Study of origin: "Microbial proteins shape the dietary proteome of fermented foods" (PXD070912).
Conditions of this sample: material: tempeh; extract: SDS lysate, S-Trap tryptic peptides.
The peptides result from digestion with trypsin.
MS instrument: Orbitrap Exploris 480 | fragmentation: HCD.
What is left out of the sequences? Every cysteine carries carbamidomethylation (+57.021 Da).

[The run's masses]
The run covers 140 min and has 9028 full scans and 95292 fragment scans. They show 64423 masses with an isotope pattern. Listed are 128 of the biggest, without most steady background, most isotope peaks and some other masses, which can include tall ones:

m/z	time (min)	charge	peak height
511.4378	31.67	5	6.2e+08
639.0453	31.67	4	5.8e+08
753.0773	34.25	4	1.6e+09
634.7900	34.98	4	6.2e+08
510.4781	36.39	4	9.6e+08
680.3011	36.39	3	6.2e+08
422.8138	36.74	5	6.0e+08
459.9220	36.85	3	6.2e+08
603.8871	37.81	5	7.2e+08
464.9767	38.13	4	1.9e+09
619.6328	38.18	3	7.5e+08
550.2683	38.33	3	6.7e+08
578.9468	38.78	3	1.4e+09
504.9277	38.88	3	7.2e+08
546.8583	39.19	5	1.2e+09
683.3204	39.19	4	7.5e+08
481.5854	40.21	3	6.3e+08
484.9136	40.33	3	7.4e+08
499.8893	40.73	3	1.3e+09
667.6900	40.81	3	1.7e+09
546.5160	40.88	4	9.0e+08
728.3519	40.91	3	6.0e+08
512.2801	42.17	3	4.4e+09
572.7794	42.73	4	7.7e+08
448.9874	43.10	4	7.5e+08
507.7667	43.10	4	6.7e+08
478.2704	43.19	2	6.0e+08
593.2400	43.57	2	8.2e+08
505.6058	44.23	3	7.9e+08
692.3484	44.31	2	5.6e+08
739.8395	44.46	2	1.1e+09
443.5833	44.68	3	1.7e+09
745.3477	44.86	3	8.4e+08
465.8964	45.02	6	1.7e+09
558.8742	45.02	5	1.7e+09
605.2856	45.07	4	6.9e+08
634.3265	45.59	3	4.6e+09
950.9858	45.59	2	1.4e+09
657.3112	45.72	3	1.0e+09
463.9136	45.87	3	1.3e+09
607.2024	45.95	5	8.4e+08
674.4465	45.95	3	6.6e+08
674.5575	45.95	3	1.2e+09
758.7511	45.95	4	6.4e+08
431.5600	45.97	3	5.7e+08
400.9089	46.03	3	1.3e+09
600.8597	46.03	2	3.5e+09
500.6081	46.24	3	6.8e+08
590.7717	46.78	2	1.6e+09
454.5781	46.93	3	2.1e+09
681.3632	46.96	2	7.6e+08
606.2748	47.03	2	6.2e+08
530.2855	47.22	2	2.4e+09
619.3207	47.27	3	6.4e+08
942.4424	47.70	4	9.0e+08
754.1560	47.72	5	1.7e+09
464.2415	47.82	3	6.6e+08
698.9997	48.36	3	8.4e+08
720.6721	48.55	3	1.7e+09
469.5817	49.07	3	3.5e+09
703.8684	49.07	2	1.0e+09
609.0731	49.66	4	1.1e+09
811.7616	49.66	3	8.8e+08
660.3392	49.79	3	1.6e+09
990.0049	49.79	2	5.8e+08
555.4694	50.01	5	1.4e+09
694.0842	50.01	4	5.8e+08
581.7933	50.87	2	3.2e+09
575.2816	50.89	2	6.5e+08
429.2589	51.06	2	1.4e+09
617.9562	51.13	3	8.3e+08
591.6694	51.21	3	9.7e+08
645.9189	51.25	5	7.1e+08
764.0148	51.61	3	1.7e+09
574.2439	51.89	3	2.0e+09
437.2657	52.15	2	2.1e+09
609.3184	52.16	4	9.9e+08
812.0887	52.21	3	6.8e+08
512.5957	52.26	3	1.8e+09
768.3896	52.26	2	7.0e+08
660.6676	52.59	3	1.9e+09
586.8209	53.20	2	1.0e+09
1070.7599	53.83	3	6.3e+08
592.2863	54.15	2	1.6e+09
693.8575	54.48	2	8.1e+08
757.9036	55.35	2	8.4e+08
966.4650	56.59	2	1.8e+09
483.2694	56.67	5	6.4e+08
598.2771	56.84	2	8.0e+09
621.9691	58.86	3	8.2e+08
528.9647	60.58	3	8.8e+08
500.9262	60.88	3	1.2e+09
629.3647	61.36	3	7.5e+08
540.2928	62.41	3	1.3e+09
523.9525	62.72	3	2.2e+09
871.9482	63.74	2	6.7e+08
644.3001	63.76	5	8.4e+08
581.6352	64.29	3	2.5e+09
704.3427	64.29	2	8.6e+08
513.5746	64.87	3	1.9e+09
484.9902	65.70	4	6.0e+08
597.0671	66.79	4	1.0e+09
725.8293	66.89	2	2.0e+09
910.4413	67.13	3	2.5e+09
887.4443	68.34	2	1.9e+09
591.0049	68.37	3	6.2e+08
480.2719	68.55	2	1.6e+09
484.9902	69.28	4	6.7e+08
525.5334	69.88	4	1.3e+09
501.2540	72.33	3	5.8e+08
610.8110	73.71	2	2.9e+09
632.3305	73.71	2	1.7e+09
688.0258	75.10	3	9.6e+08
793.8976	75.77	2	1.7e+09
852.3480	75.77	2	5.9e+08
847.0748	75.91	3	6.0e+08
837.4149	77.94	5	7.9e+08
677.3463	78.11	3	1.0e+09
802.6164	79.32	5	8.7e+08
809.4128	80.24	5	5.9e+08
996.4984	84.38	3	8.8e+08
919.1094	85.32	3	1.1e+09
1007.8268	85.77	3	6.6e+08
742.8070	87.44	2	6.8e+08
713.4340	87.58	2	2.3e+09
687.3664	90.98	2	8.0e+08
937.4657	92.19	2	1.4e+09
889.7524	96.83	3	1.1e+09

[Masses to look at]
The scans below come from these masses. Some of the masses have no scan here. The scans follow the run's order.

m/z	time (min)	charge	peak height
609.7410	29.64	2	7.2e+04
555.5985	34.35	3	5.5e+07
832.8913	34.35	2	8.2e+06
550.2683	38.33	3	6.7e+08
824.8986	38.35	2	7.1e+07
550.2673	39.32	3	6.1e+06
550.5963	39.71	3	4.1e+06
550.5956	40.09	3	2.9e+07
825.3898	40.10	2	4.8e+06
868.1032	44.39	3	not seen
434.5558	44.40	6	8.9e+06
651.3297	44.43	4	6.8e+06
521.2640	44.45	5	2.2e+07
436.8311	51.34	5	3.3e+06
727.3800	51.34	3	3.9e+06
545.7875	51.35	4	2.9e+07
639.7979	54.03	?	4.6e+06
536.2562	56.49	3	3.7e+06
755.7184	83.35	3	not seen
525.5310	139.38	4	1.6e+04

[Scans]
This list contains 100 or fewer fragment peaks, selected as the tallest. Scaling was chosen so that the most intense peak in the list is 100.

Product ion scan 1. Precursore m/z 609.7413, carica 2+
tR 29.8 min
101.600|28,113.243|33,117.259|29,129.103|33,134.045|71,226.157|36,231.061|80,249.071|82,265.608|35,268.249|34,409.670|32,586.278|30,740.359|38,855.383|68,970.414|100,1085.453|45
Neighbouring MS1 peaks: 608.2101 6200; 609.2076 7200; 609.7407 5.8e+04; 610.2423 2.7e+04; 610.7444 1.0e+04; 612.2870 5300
Proposed sequence: KPQQEEDDDD
ID confidence: confident
What each peak is:
134.045  y1+
226.157  b2+
231.061  y2-H2O+
249.071  y2+
740.359  b6+
855.383  b7+
970.414  b8+
1085.453  b9+

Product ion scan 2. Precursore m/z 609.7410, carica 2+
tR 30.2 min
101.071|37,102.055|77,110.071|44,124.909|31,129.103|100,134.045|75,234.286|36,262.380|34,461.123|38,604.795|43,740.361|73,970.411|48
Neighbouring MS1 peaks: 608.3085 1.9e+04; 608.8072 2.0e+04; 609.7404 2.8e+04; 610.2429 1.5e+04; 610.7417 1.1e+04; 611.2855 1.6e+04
The same precursor as scan 1 and at about the same time. The peaks in common include scan 1's b6+, b8+ and y1+.
Proposed sequence: KPQQEEDDDD
ID confidence: fairly confident
What each peak is:
101.071  Imm-Q
102.055  Imm-E
134.045  y1+
461.123  y4-H2O+
740.361  b6+
970.411  b8+

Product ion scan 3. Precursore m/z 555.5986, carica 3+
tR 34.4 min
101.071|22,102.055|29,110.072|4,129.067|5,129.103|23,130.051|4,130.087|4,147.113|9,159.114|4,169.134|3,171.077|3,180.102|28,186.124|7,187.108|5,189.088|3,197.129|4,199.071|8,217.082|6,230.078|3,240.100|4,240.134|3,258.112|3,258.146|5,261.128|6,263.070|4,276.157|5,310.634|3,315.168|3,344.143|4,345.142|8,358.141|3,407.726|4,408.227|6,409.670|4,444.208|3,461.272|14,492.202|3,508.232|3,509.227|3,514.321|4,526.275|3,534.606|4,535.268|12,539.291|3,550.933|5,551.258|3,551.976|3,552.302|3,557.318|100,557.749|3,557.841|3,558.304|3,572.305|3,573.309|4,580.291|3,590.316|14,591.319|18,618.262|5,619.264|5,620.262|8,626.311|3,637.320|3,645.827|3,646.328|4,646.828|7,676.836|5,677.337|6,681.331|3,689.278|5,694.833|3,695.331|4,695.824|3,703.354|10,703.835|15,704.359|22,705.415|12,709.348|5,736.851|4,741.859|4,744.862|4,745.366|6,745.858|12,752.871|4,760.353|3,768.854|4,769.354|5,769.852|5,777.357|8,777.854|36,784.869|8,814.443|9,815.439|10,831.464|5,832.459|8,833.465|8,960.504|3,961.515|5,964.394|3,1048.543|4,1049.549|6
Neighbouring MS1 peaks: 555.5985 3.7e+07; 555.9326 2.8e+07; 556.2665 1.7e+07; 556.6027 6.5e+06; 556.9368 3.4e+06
Proposed sequence: IM[+15.9949]DNQSEQLEGKEK
ID confidence: fairly confident
What each peak is:
101.071  Imm-Q
102.055  Imm-E
129.103  y1-H2O+
130.087  y1-NH3+
147.113  y1+
197.129  b2-CH4SO+
258.146  y2-H2O+
261.128  b2+
276.157  y2+
358.141  b3-H2O+
407.726  y7-NH3++
461.272  y4+
572.305  y5-H2O+
590.316  y5+
618.262  b5+
695.331  b12++
814.443  y7-NH3+
815.439  y7-NH3+ iso1
831.464  y7+
960.504  y8+

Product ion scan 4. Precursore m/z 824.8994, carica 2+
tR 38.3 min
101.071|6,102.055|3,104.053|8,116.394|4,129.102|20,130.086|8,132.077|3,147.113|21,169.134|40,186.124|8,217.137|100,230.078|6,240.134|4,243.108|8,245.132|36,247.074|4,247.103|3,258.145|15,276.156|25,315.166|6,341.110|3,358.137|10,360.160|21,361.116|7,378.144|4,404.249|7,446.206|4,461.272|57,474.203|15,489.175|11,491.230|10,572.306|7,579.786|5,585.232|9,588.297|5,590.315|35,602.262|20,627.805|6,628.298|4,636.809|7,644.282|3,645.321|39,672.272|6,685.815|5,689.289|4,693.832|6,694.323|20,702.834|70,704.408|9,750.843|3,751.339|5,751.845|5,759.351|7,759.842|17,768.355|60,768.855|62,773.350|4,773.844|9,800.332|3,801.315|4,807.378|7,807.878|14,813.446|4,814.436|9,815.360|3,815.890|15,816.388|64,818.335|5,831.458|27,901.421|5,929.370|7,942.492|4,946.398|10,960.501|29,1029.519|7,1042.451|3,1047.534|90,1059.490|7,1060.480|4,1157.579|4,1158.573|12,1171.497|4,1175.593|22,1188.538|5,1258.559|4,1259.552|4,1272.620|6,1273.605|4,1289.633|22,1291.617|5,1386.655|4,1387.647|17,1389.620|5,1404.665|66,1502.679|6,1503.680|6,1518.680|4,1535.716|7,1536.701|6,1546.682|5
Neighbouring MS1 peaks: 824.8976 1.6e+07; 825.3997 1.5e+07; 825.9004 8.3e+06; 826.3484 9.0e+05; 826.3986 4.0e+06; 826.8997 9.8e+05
Relative to scan 3, this peptide measures about 15.99 Da lighter. Shared peaks include scan 3's y1+, y2+, y4+, y5+, y7+ and y8+. Shifted by that mass: scan 3's b2+ to 245.132, b5+ to 602.262.
Proposed sequence: IMDNQSEQLEGKEK
ID confidence: confident
What each peak is:
101.071  Imm-Q
102.055  Imm-E
104.053  Imm-M
129.102  y1-H2O+
130.086  y1-NH3+
147.113  y1+
186.124  internal GK
217.137  a2+
230.078  internal DN
243.108  internal NQ
245.132  b2+
247.074  internal MD
258.145  y2-H2O+
276.156  y2+
315.166  internal EGK
358.137  internal DNQ
360.160  b3+
361.116  internal MDN
404.249  y3+
446.206  a4+
461.272  y4+
474.203  b4+
489.175  internal MDNQ
572.306  y5-H2O+
579.786  y10-NH3++
585.232  b5-NH3+
588.297  y10++
590.315  y5+
602.262  b5+
636.809  y11-NH3++
645.321  y11++
672.272  b6-NH3+
689.289  b6+
693.832  y12-H2O++
694.323  y12-NH3++
702.834  y12++
751.845  b13++
759.351  y13-H2O++
759.842  y13-NH3++
768.355  y13++
768.855  y13++ iso1
800.332  b7-H2O+
801.315  b7-NH3+
813.446  y7-H2O+
814.436  y7-NH3+
815.890  precursor-H2O++
816.388  precursor-NH3++
818.335  b7+
831.458  y7+
929.370  b8-NH3+
942.492  y8-H2O+
946.398  b8+
960.501  y8+
1029.519  y9-H2O+
1042.451  b9-NH3+
1047.534  y9+
1157.579  y10-H2O+
1158.573  y10-NH3+
1171.497  b10-NH3+
1175.593  y10+
1289.633  y11+
1386.655  y12-H2O+
1387.647  y12-NH3+
1404.665  y12+
1502.679  b13+
1503.680  b13+ iso1
1518.680  y13-NH3+
1535.716  y13+

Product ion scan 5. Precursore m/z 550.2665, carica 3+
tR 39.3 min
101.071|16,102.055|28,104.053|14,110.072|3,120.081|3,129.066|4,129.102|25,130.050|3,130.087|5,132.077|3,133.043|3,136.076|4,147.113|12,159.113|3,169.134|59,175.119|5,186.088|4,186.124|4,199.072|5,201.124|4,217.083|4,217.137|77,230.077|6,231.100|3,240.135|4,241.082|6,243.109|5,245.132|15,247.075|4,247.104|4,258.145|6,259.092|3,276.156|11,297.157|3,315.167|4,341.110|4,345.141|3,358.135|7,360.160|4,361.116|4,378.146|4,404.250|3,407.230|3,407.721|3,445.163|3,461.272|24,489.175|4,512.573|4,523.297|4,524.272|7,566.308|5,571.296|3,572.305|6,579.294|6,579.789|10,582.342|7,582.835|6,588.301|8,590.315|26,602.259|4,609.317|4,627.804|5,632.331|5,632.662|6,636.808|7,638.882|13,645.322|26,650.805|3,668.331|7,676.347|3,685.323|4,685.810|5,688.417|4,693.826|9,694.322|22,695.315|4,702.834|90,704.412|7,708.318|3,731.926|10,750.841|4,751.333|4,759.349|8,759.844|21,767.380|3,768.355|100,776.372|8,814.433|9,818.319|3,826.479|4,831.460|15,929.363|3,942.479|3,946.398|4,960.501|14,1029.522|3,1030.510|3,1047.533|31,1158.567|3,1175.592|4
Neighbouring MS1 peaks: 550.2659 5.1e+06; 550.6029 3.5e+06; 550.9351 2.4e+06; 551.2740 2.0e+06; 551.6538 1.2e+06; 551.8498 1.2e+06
Same neutral mass as scan 4, at another charge. The peaks in common include scan 4's y7+, y8+, y9+, y10+, y10++, y11++, y12++ and y13++.
Proposed sequence: IMDNQSEQLEGKEK
ID confidence: confident
What each peak is:
101.071  Imm-Q
102.055  Imm-E
104.053  Imm-M
129.102  y1-H2O+
130.087  y1-NH3+
147.113  y1+
186.124  internal GK
199.072  internal SE-H2O
217.083  internal SE
217.137  a2+
230.077  internal DN
243.109  internal NQ
245.132  b2+
247.075  internal MD
258.145  y2-H2O+
276.156  y2+
297.157  internal EGK-H2O
315.167  internal EGK
345.141  internal QSE
358.135  internal DNQ
360.160  b3+
361.116  internal MDN
404.250  y3+
407.230  y7-H2O++
407.721  y7-NH3++
461.272  y4+
489.175  internal MDNQ
512.573  y13+++
524.272  y9++
572.305  y5-H2O+
579.294  y10-H2O++
579.789  y10-NH3++
588.301  y10++
590.315  y5+
602.259  b5+
636.808  y11-NH3++
645.322  y11++
693.826  y12-H2O++
694.322  y12-NH3++
702.834  y12++
759.349  y13-H2O++
759.844  y13-NH3++
768.355  y13++
814.433  y7-NH3+
831.460  y7+
929.363  b8-NH3+
946.398  b8+
960.501  y8+
1029.522  y9-H2O+
1030.510  y9-NH3+
1047.533  y9+
1158.567  y10-NH3+
1175.592  y10+

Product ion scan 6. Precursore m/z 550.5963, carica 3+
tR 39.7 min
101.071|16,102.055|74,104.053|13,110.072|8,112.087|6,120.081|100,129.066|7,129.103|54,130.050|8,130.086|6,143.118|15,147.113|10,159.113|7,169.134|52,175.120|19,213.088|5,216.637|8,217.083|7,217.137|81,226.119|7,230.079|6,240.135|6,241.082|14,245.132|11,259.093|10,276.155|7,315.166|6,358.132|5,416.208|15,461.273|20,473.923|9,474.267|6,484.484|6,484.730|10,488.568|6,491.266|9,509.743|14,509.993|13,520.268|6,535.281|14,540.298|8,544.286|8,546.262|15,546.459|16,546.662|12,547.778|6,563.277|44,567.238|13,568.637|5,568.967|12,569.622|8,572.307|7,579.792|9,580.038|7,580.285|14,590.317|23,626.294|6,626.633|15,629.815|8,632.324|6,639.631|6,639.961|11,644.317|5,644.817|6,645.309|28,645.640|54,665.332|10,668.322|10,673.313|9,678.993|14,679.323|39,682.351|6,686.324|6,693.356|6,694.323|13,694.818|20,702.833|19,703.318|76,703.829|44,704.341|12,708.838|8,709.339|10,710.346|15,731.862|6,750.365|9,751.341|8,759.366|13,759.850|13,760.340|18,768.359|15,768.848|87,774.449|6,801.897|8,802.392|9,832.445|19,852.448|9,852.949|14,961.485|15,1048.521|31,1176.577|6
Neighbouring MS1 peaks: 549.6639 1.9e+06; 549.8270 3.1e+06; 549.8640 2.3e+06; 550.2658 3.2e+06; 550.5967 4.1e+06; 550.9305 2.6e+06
Compared with scan 4, this peptide measures about 0.98 Da heavier. Shared peaks include scan 4's b2+, y1+, y2+, y4+ and y5+. Moved by the same mass, divided by the ion's charge: scan 4's y7+ to 832.445, y8+ to 961.485, y9+ to 1048.521, y10+ to 1176.577, y13++ to 768.848.
Proposed sequence: IMDNQSEQ[+0.9840]LEGKEK
ID confidence: confident
What each peak is:
101.071  Imm-Q
102.055  Imm-E
104.053  Imm-M
129.103  y1-H2O+
130.086  y1-NH3+
147.113  y1+
217.137  a2+
245.132  b2+
276.155  y2+
315.166  internal EGK
461.273  y4+
572.307  y5-H2O+
579.792  y10-H2O++
590.317  y5+
694.323  y12-H2O++
694.818  y12-NH3++
760.340  y13-NH3++
768.848  y13++
832.445  y7+
961.485  y8+
1048.521  y9+
1176.577  y10+

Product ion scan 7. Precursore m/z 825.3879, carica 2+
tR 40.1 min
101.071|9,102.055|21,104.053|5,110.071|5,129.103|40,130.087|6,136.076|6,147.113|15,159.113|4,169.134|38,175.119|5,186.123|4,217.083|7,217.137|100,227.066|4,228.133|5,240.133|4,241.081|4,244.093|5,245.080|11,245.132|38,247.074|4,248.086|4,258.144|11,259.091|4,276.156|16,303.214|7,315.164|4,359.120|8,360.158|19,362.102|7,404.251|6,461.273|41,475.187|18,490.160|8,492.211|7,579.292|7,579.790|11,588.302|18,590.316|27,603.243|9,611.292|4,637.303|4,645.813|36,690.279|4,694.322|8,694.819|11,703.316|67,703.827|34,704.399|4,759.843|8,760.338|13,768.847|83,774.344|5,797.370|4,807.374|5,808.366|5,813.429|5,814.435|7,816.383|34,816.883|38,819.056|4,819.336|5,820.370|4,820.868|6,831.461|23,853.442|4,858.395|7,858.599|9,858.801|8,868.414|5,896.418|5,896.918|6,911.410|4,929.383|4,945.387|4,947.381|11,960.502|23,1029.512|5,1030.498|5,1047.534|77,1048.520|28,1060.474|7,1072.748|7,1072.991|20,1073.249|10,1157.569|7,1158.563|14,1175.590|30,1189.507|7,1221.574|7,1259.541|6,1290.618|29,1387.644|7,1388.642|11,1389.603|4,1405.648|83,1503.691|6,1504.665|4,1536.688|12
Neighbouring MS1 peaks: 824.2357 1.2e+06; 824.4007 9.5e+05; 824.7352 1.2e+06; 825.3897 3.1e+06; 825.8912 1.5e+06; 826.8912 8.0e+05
The same neutral mass as scan 6, in a different charge state and at about the same time. A modification may sit on another residue here, which would move the fragments between the two sites. The peaks in common include scan 6's b2+, y1+, y2+, y4+, y5+ and y13++.
Proposed sequence: IMDN[+0.9840]QSEQLEGKEK
ID confidence: confident
What each peak is:
101.071  Imm-Q
102.055  Imm-E
104.053  Imm-M
129.103  y1-H2O+
130.087  y1-NH3+
147.113  y1+
186.123  internal GK
217.083  internal SE
217.137  a2+
244.093  internal N[+0.9840]Q
245.132  b2+
247.074  internal MD
258.144  y2-H2O+
276.156  y2+
315.164  internal EGK
359.120  internal DN[+0.9840]Q
360.158  b3+
362.102  internal MDN[+0.9840]
404.251  y3+
461.273  y4+
475.187  b4+
490.160  internal MDN[+0.9840]Q
579.292  y10-H2O++
579.790  y10-NH3++
588.302  y10++
590.316  y5+
603.243  b5+
637.303  y11-NH3++
645.813  y11++
690.279  b6+
694.322  y12-H2O++
694.819  y12-NH3++
759.843  y13-H2O++
760.338  y13-NH3++
768.847  y13++
814.435  y7-NH3+
816.383  precursor-H2O++
816.883  precursor-NH3++
831.461  y7+
947.381  b8+
960.502  y8+
1030.498  y9-NH3+
1047.534  y9+
1060.474  b9+
1158.563  y10-NH3+
1175.590  y10+
1189.507  b10+
1290.618  y11+
1387.644  y12-H2O+
1388.642  y12-H2O+ iso1
1405.648  y12+
1536.688  y13+

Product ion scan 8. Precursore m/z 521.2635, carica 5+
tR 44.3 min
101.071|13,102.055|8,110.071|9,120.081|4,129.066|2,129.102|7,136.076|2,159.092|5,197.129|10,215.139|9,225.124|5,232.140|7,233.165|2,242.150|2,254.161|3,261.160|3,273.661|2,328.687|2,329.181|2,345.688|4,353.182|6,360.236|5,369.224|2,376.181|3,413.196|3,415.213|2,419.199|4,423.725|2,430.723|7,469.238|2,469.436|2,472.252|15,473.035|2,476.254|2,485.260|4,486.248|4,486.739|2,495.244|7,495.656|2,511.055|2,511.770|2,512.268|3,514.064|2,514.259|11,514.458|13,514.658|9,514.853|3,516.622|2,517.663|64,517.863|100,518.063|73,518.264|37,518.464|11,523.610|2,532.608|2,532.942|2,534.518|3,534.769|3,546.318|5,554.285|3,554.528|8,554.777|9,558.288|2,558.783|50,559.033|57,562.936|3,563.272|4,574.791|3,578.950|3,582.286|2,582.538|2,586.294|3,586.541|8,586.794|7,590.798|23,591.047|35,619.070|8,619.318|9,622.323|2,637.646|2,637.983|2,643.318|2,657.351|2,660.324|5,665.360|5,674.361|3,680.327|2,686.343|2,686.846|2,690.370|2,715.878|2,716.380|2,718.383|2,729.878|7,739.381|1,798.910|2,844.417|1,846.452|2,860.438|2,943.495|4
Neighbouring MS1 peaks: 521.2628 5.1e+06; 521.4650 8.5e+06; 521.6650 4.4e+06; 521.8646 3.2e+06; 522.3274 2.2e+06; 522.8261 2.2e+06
Proposed sequence: ELQPRPFPRPEEHEGEQWKGR
ID confidence: confident
What each peak is:
101.071  Imm-Q
102.055  a1+
110.071  Imm-H
120.081  Imm-F
159.092  Imm-W
215.139  a2+
225.124  b2-H2O+
232.140  y2+
273.661  y4++
329.181  y5-NH3++
353.182  b3-H2O+
360.236  y3+
376.181  y9+++
419.199  y10+++
430.723  y7++
495.244  y8++
517.663  precursor-H2O^5
517.863  precursor-NH3^5
518.063  precursor-NH3^5 iso1
518.264  precursor-NH3^5 iso2
518.464  precursor-NH3^5 iso3
546.318  y4+
578.950  y14+++
657.351  y5-NH3+
660.324  y16+++
665.360  b11-H2O++
729.878  b12-H2O++
798.910  b13-NH3++
860.438  y7+

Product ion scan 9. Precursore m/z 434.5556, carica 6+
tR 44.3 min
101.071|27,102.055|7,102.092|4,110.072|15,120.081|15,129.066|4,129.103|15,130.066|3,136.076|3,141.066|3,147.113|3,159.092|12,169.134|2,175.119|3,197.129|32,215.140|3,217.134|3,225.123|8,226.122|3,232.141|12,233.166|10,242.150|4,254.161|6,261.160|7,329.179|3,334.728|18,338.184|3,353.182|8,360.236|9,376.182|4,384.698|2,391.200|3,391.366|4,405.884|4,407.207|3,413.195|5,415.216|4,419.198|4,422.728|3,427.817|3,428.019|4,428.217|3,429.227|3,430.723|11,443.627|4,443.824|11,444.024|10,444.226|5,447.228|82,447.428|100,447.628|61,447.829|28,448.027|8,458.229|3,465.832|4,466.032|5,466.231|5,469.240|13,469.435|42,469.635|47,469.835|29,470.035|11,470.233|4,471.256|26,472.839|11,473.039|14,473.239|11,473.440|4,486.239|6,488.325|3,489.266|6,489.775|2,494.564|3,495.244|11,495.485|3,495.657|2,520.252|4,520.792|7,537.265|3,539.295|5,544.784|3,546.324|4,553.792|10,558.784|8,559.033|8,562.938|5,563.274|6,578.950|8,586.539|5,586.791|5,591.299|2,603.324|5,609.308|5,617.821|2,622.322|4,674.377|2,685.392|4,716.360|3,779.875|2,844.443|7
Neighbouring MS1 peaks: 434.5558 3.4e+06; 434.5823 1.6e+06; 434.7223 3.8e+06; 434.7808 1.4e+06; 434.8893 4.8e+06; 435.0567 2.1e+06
The same neutral mass as scan 8, at another charge and at about the same time. Recurring here: scan 8's y2+, y3+, y7++, y8++, y9+++, y10+++ and y14+++.
Proposed sequence: ELQPRPFPRPEEHEGEQWKGR
ID confidence: fairly confident
What each peak is:
101.071  Imm-Q
102.055  a1+
110.072  Imm-H
120.081  Imm-F
159.092  Imm-W
175.119  y1+
215.140  a2+
225.123  b2-H2O+
232.141  y2+
329.179  y5-NH3++
353.182  b3-H2O+
360.236  y3+
376.182  y9+++
419.198  y10+++
430.723  y7++
486.239  y8-H2O++
494.564  y12+++
495.244  y8++
578.950  y14+++
674.377  y5+

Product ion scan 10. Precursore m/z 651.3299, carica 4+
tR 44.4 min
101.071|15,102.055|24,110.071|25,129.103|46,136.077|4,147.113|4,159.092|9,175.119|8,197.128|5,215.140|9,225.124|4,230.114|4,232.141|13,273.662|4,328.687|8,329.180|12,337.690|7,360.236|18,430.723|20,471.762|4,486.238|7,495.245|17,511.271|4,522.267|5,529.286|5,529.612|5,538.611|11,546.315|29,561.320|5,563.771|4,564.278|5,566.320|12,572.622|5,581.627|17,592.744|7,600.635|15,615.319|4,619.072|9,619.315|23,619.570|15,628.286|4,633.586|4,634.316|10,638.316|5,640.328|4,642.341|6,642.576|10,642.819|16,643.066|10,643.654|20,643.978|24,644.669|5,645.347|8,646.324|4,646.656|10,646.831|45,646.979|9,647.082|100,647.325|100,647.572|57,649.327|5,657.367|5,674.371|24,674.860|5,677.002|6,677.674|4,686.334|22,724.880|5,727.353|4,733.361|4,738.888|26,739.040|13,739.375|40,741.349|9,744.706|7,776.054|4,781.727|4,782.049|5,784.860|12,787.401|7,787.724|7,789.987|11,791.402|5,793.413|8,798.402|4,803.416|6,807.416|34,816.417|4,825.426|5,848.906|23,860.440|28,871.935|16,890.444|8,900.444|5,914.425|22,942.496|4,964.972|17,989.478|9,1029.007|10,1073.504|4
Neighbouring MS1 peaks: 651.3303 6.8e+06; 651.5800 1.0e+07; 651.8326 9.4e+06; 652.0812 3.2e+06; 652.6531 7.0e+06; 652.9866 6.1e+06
The same neutral mass as scan 9, at another charge and at about the same time. Recurring here: scan 9's y1+, y2+, y3+, y5+, y7++ and y8++.
Proposed sequence: ELQPRPFPRPEEHEGEQWKGR
ID confidence: confident
What each peak is:
101.071  Imm-Q
102.055  a1+
110.071  Imm-H
159.092  Imm-W
175.119  y1+
215.140  a2+
225.124  b2-H2O+
232.141  y2+
273.662  y4++
329.180  y5-NH3++
337.690  y5++
360.236  y3+
430.723  y7++
486.238  y8-H2O++
495.245  y8++
529.286  y4-NH3+
538.611  b13+++
546.315  y4+
561.320  b9++
563.771  y9++
581.627  b14+++
600.635  b15+++
619.072  y20++++
628.286  y10++
643.654  b16+++
646.831  precursor-H2O++++
647.082  precursor-NH3++++
674.371  y5+
686.334  b17+++
738.888  b12++
741.349  y12++
744.706  y18+++
787.401  y19+++
798.402  b13-H2O++
803.416  y6+
807.416  b13++
860.440  y7+
871.935  b14++
900.444  b15++
964.972  b16++
989.478  y8+
1029.007  b17++

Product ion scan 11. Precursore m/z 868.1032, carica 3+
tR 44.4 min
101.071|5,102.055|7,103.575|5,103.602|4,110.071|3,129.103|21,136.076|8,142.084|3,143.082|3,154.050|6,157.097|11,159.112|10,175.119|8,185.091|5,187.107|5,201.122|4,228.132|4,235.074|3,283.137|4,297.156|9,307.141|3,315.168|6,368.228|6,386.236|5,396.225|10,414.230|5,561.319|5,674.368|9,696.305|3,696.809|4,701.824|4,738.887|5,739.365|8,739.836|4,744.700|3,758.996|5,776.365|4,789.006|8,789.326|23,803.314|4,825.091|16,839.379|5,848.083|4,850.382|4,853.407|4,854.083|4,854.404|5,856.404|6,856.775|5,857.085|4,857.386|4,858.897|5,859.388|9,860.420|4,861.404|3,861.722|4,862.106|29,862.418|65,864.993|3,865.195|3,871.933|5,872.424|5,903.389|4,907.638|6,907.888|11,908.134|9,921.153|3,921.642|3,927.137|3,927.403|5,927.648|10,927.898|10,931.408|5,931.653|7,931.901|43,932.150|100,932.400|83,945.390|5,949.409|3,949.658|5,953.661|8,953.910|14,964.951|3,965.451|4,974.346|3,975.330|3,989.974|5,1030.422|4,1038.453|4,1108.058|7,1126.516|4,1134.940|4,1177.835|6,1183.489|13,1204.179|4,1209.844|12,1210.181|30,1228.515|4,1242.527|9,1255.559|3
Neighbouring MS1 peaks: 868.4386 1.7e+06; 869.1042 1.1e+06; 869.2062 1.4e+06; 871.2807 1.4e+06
The same neutral mass as scan 10, at another charge and at about the same time. Recurring here: that scan's b9++, b12++, b14++, b16++, y1+, y5+ and y18+++.
Proposed sequence: ELQPRPFPRPEEHEGEQWKGR
ID confidence: fairly confident
What each peak is:
101.071  Imm-Q
102.055  a1+
110.071  Imm-H
175.119  y1+
561.319  b9++
674.368  y5+
738.887  b12++
744.700  y18+++
858.897  y14-H2O++
862.106  precursor-H2O+++
862.418  precursor-NH3+++
871.933  b14++
964.951  b16++
965.451  b16++ iso1
989.974  y16++
1108.058  y18-NH3++
1255.559  y10+

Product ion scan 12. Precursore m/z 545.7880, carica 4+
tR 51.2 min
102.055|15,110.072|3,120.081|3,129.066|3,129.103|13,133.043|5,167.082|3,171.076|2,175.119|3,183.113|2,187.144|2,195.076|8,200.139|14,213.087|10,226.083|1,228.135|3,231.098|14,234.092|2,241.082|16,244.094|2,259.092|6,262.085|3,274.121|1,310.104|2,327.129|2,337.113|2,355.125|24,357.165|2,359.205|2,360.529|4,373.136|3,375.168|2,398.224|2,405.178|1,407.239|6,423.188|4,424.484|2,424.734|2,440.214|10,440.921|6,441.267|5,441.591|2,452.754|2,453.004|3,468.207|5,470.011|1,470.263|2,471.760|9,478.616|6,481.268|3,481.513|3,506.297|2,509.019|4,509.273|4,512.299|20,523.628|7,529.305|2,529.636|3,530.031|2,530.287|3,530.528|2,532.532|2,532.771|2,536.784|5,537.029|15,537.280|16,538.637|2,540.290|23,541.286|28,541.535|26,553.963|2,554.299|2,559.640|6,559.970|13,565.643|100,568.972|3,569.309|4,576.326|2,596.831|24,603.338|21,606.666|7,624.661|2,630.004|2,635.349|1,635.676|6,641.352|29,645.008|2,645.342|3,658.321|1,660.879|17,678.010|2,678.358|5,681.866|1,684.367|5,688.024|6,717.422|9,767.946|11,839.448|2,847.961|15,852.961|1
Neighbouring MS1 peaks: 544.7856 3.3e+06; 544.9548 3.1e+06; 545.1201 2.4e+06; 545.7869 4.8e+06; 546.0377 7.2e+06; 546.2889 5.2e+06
Proposed sequence: EENICTLKLHENIARPSR
ID confidence: confident
What each peak is:
102.055  a1+
110.072  Imm-H
133.043  Imm-C(cam)
175.119  y1+
200.139  internal NI-CO
226.083  internal EN-H2O
228.135  internal NI
231.098  a2+
234.092  internal CT-CO
241.082  b2-H2O+
244.094  internal EN
259.092  b2+
262.085  internal CT
274.121  internal IC
355.125  b3-H2O+
359.205  y3+
360.529  y9+++
373.136  b3+
375.168  internal ICT
398.224  y10+++
407.239  y7++
440.921  y11+++
452.754  y15++++
453.004  y15++++ iso1
468.207  b4-H2O+
471.760  y8++
478.616  y12+++
481.268  y16++++
512.299  y13+++
540.290  y9++
541.286  precursor-H2O++++
541.535  precursor-NH3++++
565.643  y14+++
596.831  y10++
603.338  y15+++
641.352  y16+++
660.879  y11++
684.367  y17+++
717.422  y12++
767.946  y13++
839.448  y14-NH3++
847.961  y14++

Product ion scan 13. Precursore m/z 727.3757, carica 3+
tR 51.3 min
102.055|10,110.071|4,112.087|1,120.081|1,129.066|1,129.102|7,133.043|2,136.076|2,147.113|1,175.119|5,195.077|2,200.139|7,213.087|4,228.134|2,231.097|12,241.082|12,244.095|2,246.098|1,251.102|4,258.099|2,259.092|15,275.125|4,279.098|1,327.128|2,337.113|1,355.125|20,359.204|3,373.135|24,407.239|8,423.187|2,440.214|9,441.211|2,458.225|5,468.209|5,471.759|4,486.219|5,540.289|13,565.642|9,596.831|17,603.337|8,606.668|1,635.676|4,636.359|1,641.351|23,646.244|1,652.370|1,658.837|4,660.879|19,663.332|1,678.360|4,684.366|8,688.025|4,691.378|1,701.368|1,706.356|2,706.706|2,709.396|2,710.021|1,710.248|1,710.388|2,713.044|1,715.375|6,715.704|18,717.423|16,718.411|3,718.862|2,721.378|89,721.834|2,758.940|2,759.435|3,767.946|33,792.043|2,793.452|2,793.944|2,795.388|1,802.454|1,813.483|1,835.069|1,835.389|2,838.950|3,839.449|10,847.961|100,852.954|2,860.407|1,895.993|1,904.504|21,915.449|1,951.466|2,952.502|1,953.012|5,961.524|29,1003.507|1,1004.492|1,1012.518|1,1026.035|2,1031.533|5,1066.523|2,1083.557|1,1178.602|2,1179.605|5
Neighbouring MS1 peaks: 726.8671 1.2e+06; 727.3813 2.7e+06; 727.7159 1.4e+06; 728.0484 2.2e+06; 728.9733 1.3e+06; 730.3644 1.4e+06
Same neutral mass as scan 12, in a different charge state and at about the same time. The peaks in common include scan 12's y10++, y11++, y12++, y13++, y14++, y15+++, y16+++ and y17+++.
Proposed sequence: EENICTLKLHENIARPSR
ID confidence: fairly confident
What each peak is:
102.055  a1+
110.071  Imm-H
112.087  Imm-R-NH3
133.043  Imm-C(cam)
175.119  y1+
200.139  internal NI-CO
228.134  internal NI
231.097  a2+
241.082  b2-H2O+
244.095  internal EN
259.092  b2+
355.125  b3-H2O+
359.204  y3+
373.135  b3+
407.239  y7++
458.225  a4+
468.209  b4-H2O+
471.759  y8++
486.219  b4+
540.289  y9++
596.831  y10++
603.337  y15+++
641.351  y16+++
652.370  y11-NH3++
660.879  y11++
684.366  y17+++
717.423  y12++
721.378  precursor-H2O+++
758.940  y13-H2O++
759.435  y13-NH3++
767.946  y13++
838.950  y14-H2O++
839.449  y14-NH3++
847.961  y14++
895.993  y15-NH3++
904.504  y15++
953.012  y16-NH3++
961.524  y16++
1003.507  b17++
1083.557  b9-H2O+

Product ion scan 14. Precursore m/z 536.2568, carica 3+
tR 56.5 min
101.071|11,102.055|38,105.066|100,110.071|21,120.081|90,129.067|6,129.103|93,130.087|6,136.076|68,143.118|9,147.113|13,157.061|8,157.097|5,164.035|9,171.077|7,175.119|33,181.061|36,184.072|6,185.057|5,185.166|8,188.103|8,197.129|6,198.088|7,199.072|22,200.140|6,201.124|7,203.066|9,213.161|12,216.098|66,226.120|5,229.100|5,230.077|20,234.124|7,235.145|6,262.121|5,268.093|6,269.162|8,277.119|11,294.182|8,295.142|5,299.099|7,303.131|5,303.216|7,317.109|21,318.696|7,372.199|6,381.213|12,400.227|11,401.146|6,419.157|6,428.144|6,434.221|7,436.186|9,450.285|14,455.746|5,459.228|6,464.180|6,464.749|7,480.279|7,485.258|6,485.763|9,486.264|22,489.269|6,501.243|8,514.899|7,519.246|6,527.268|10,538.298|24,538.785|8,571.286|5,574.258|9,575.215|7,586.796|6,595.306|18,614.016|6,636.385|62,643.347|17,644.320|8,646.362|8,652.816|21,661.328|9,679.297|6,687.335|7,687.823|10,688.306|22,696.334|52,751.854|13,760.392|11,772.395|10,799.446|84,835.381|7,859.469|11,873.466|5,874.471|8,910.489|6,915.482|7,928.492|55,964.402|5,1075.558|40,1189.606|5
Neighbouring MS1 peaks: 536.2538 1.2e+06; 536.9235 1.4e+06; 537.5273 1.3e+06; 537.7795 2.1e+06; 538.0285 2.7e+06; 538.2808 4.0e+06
Proposed sequence: unknown

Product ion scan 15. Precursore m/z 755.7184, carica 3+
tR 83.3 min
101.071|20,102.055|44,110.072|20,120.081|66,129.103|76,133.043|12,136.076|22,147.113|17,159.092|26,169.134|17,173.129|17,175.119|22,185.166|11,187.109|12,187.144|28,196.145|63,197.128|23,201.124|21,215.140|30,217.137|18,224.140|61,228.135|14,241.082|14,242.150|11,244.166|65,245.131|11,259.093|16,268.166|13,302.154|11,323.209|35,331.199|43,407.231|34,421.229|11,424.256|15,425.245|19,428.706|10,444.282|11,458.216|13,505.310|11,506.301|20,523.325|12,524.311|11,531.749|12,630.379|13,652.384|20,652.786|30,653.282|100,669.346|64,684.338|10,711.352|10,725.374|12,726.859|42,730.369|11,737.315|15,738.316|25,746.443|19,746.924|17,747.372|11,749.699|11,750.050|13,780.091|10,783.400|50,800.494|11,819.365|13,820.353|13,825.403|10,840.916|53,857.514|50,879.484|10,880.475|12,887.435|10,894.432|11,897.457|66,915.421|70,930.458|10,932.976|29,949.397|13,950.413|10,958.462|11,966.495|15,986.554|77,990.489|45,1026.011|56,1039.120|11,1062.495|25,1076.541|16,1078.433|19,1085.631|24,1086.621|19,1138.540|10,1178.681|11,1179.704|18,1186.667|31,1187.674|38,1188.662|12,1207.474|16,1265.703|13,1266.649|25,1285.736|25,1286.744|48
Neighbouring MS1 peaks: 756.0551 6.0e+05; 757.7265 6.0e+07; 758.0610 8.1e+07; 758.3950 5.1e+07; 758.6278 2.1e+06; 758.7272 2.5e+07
Proposed sequence: ITADALDLDGYTVDEALASRR
ID confidence: confident
What each peak is:
102.055  Imm-E
136.076  Imm-Y
175.119  y1+
187.144  a2+
197.128  b2-H2O+
215.140  b2+
268.166  b3-H2O+
669.346  y12++
684.338  y19+++
726.859  y13++
750.050  precursor-NH3+++
783.400  y14++
840.916  y15++
897.457  y16++
932.976  y17++
990.489  y18++
1026.011  y19++
1076.541  y20++

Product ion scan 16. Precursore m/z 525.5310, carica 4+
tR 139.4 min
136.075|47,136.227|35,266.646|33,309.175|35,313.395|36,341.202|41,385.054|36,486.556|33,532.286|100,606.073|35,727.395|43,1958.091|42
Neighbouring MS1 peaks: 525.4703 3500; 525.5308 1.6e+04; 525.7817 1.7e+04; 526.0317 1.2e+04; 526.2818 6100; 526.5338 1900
Proposed sequence: SLSFPNKPCGRSSPPSKPR
ID confidence: tentative
What each peak is:
341.202  y6++
532.286  b5+
727.395  y13++

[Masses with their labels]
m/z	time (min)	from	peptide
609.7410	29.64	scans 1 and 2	KPQQEEDDDD
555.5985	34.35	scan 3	IM[+15.9949]DNQSEQLEGKEK
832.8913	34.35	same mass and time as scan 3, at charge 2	IM[+15.9949]DNQSEQLEGKEK
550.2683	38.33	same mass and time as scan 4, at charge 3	IMDNQSEQLEGKEK
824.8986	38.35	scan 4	IMDNQSEQLEGKEK
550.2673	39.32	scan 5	IMDNQSEQLEGKEK
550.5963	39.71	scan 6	IMDNQSEQ[+0.9840]LEGKEK
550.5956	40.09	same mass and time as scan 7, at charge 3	IMDN[+0.9840]QSEQLEGKEK
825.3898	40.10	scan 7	IMDN[+0.9840]QSEQLEGKEK
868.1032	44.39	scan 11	ELQPRPFPRPEEHEGEQWKGR
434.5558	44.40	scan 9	ELQPRPFPRPEEHEGEQWKGR
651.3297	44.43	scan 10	ELQPRPFPRPEEHEGEQWKGR
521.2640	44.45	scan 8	ELQPRPFPRPEEHEGEQWKGR
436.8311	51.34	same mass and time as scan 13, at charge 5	EENICTLKLHENIARPSR
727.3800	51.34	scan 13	EENICTLKLHENIARPSR
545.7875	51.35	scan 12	EENICTLKLHENIARPSR
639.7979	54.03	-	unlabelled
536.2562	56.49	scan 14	unlabelled
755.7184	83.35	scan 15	ITADALDLDGYTVDEALASRR
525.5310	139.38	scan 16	SLSFPNKPCGRSSPPSKPR (uncertain)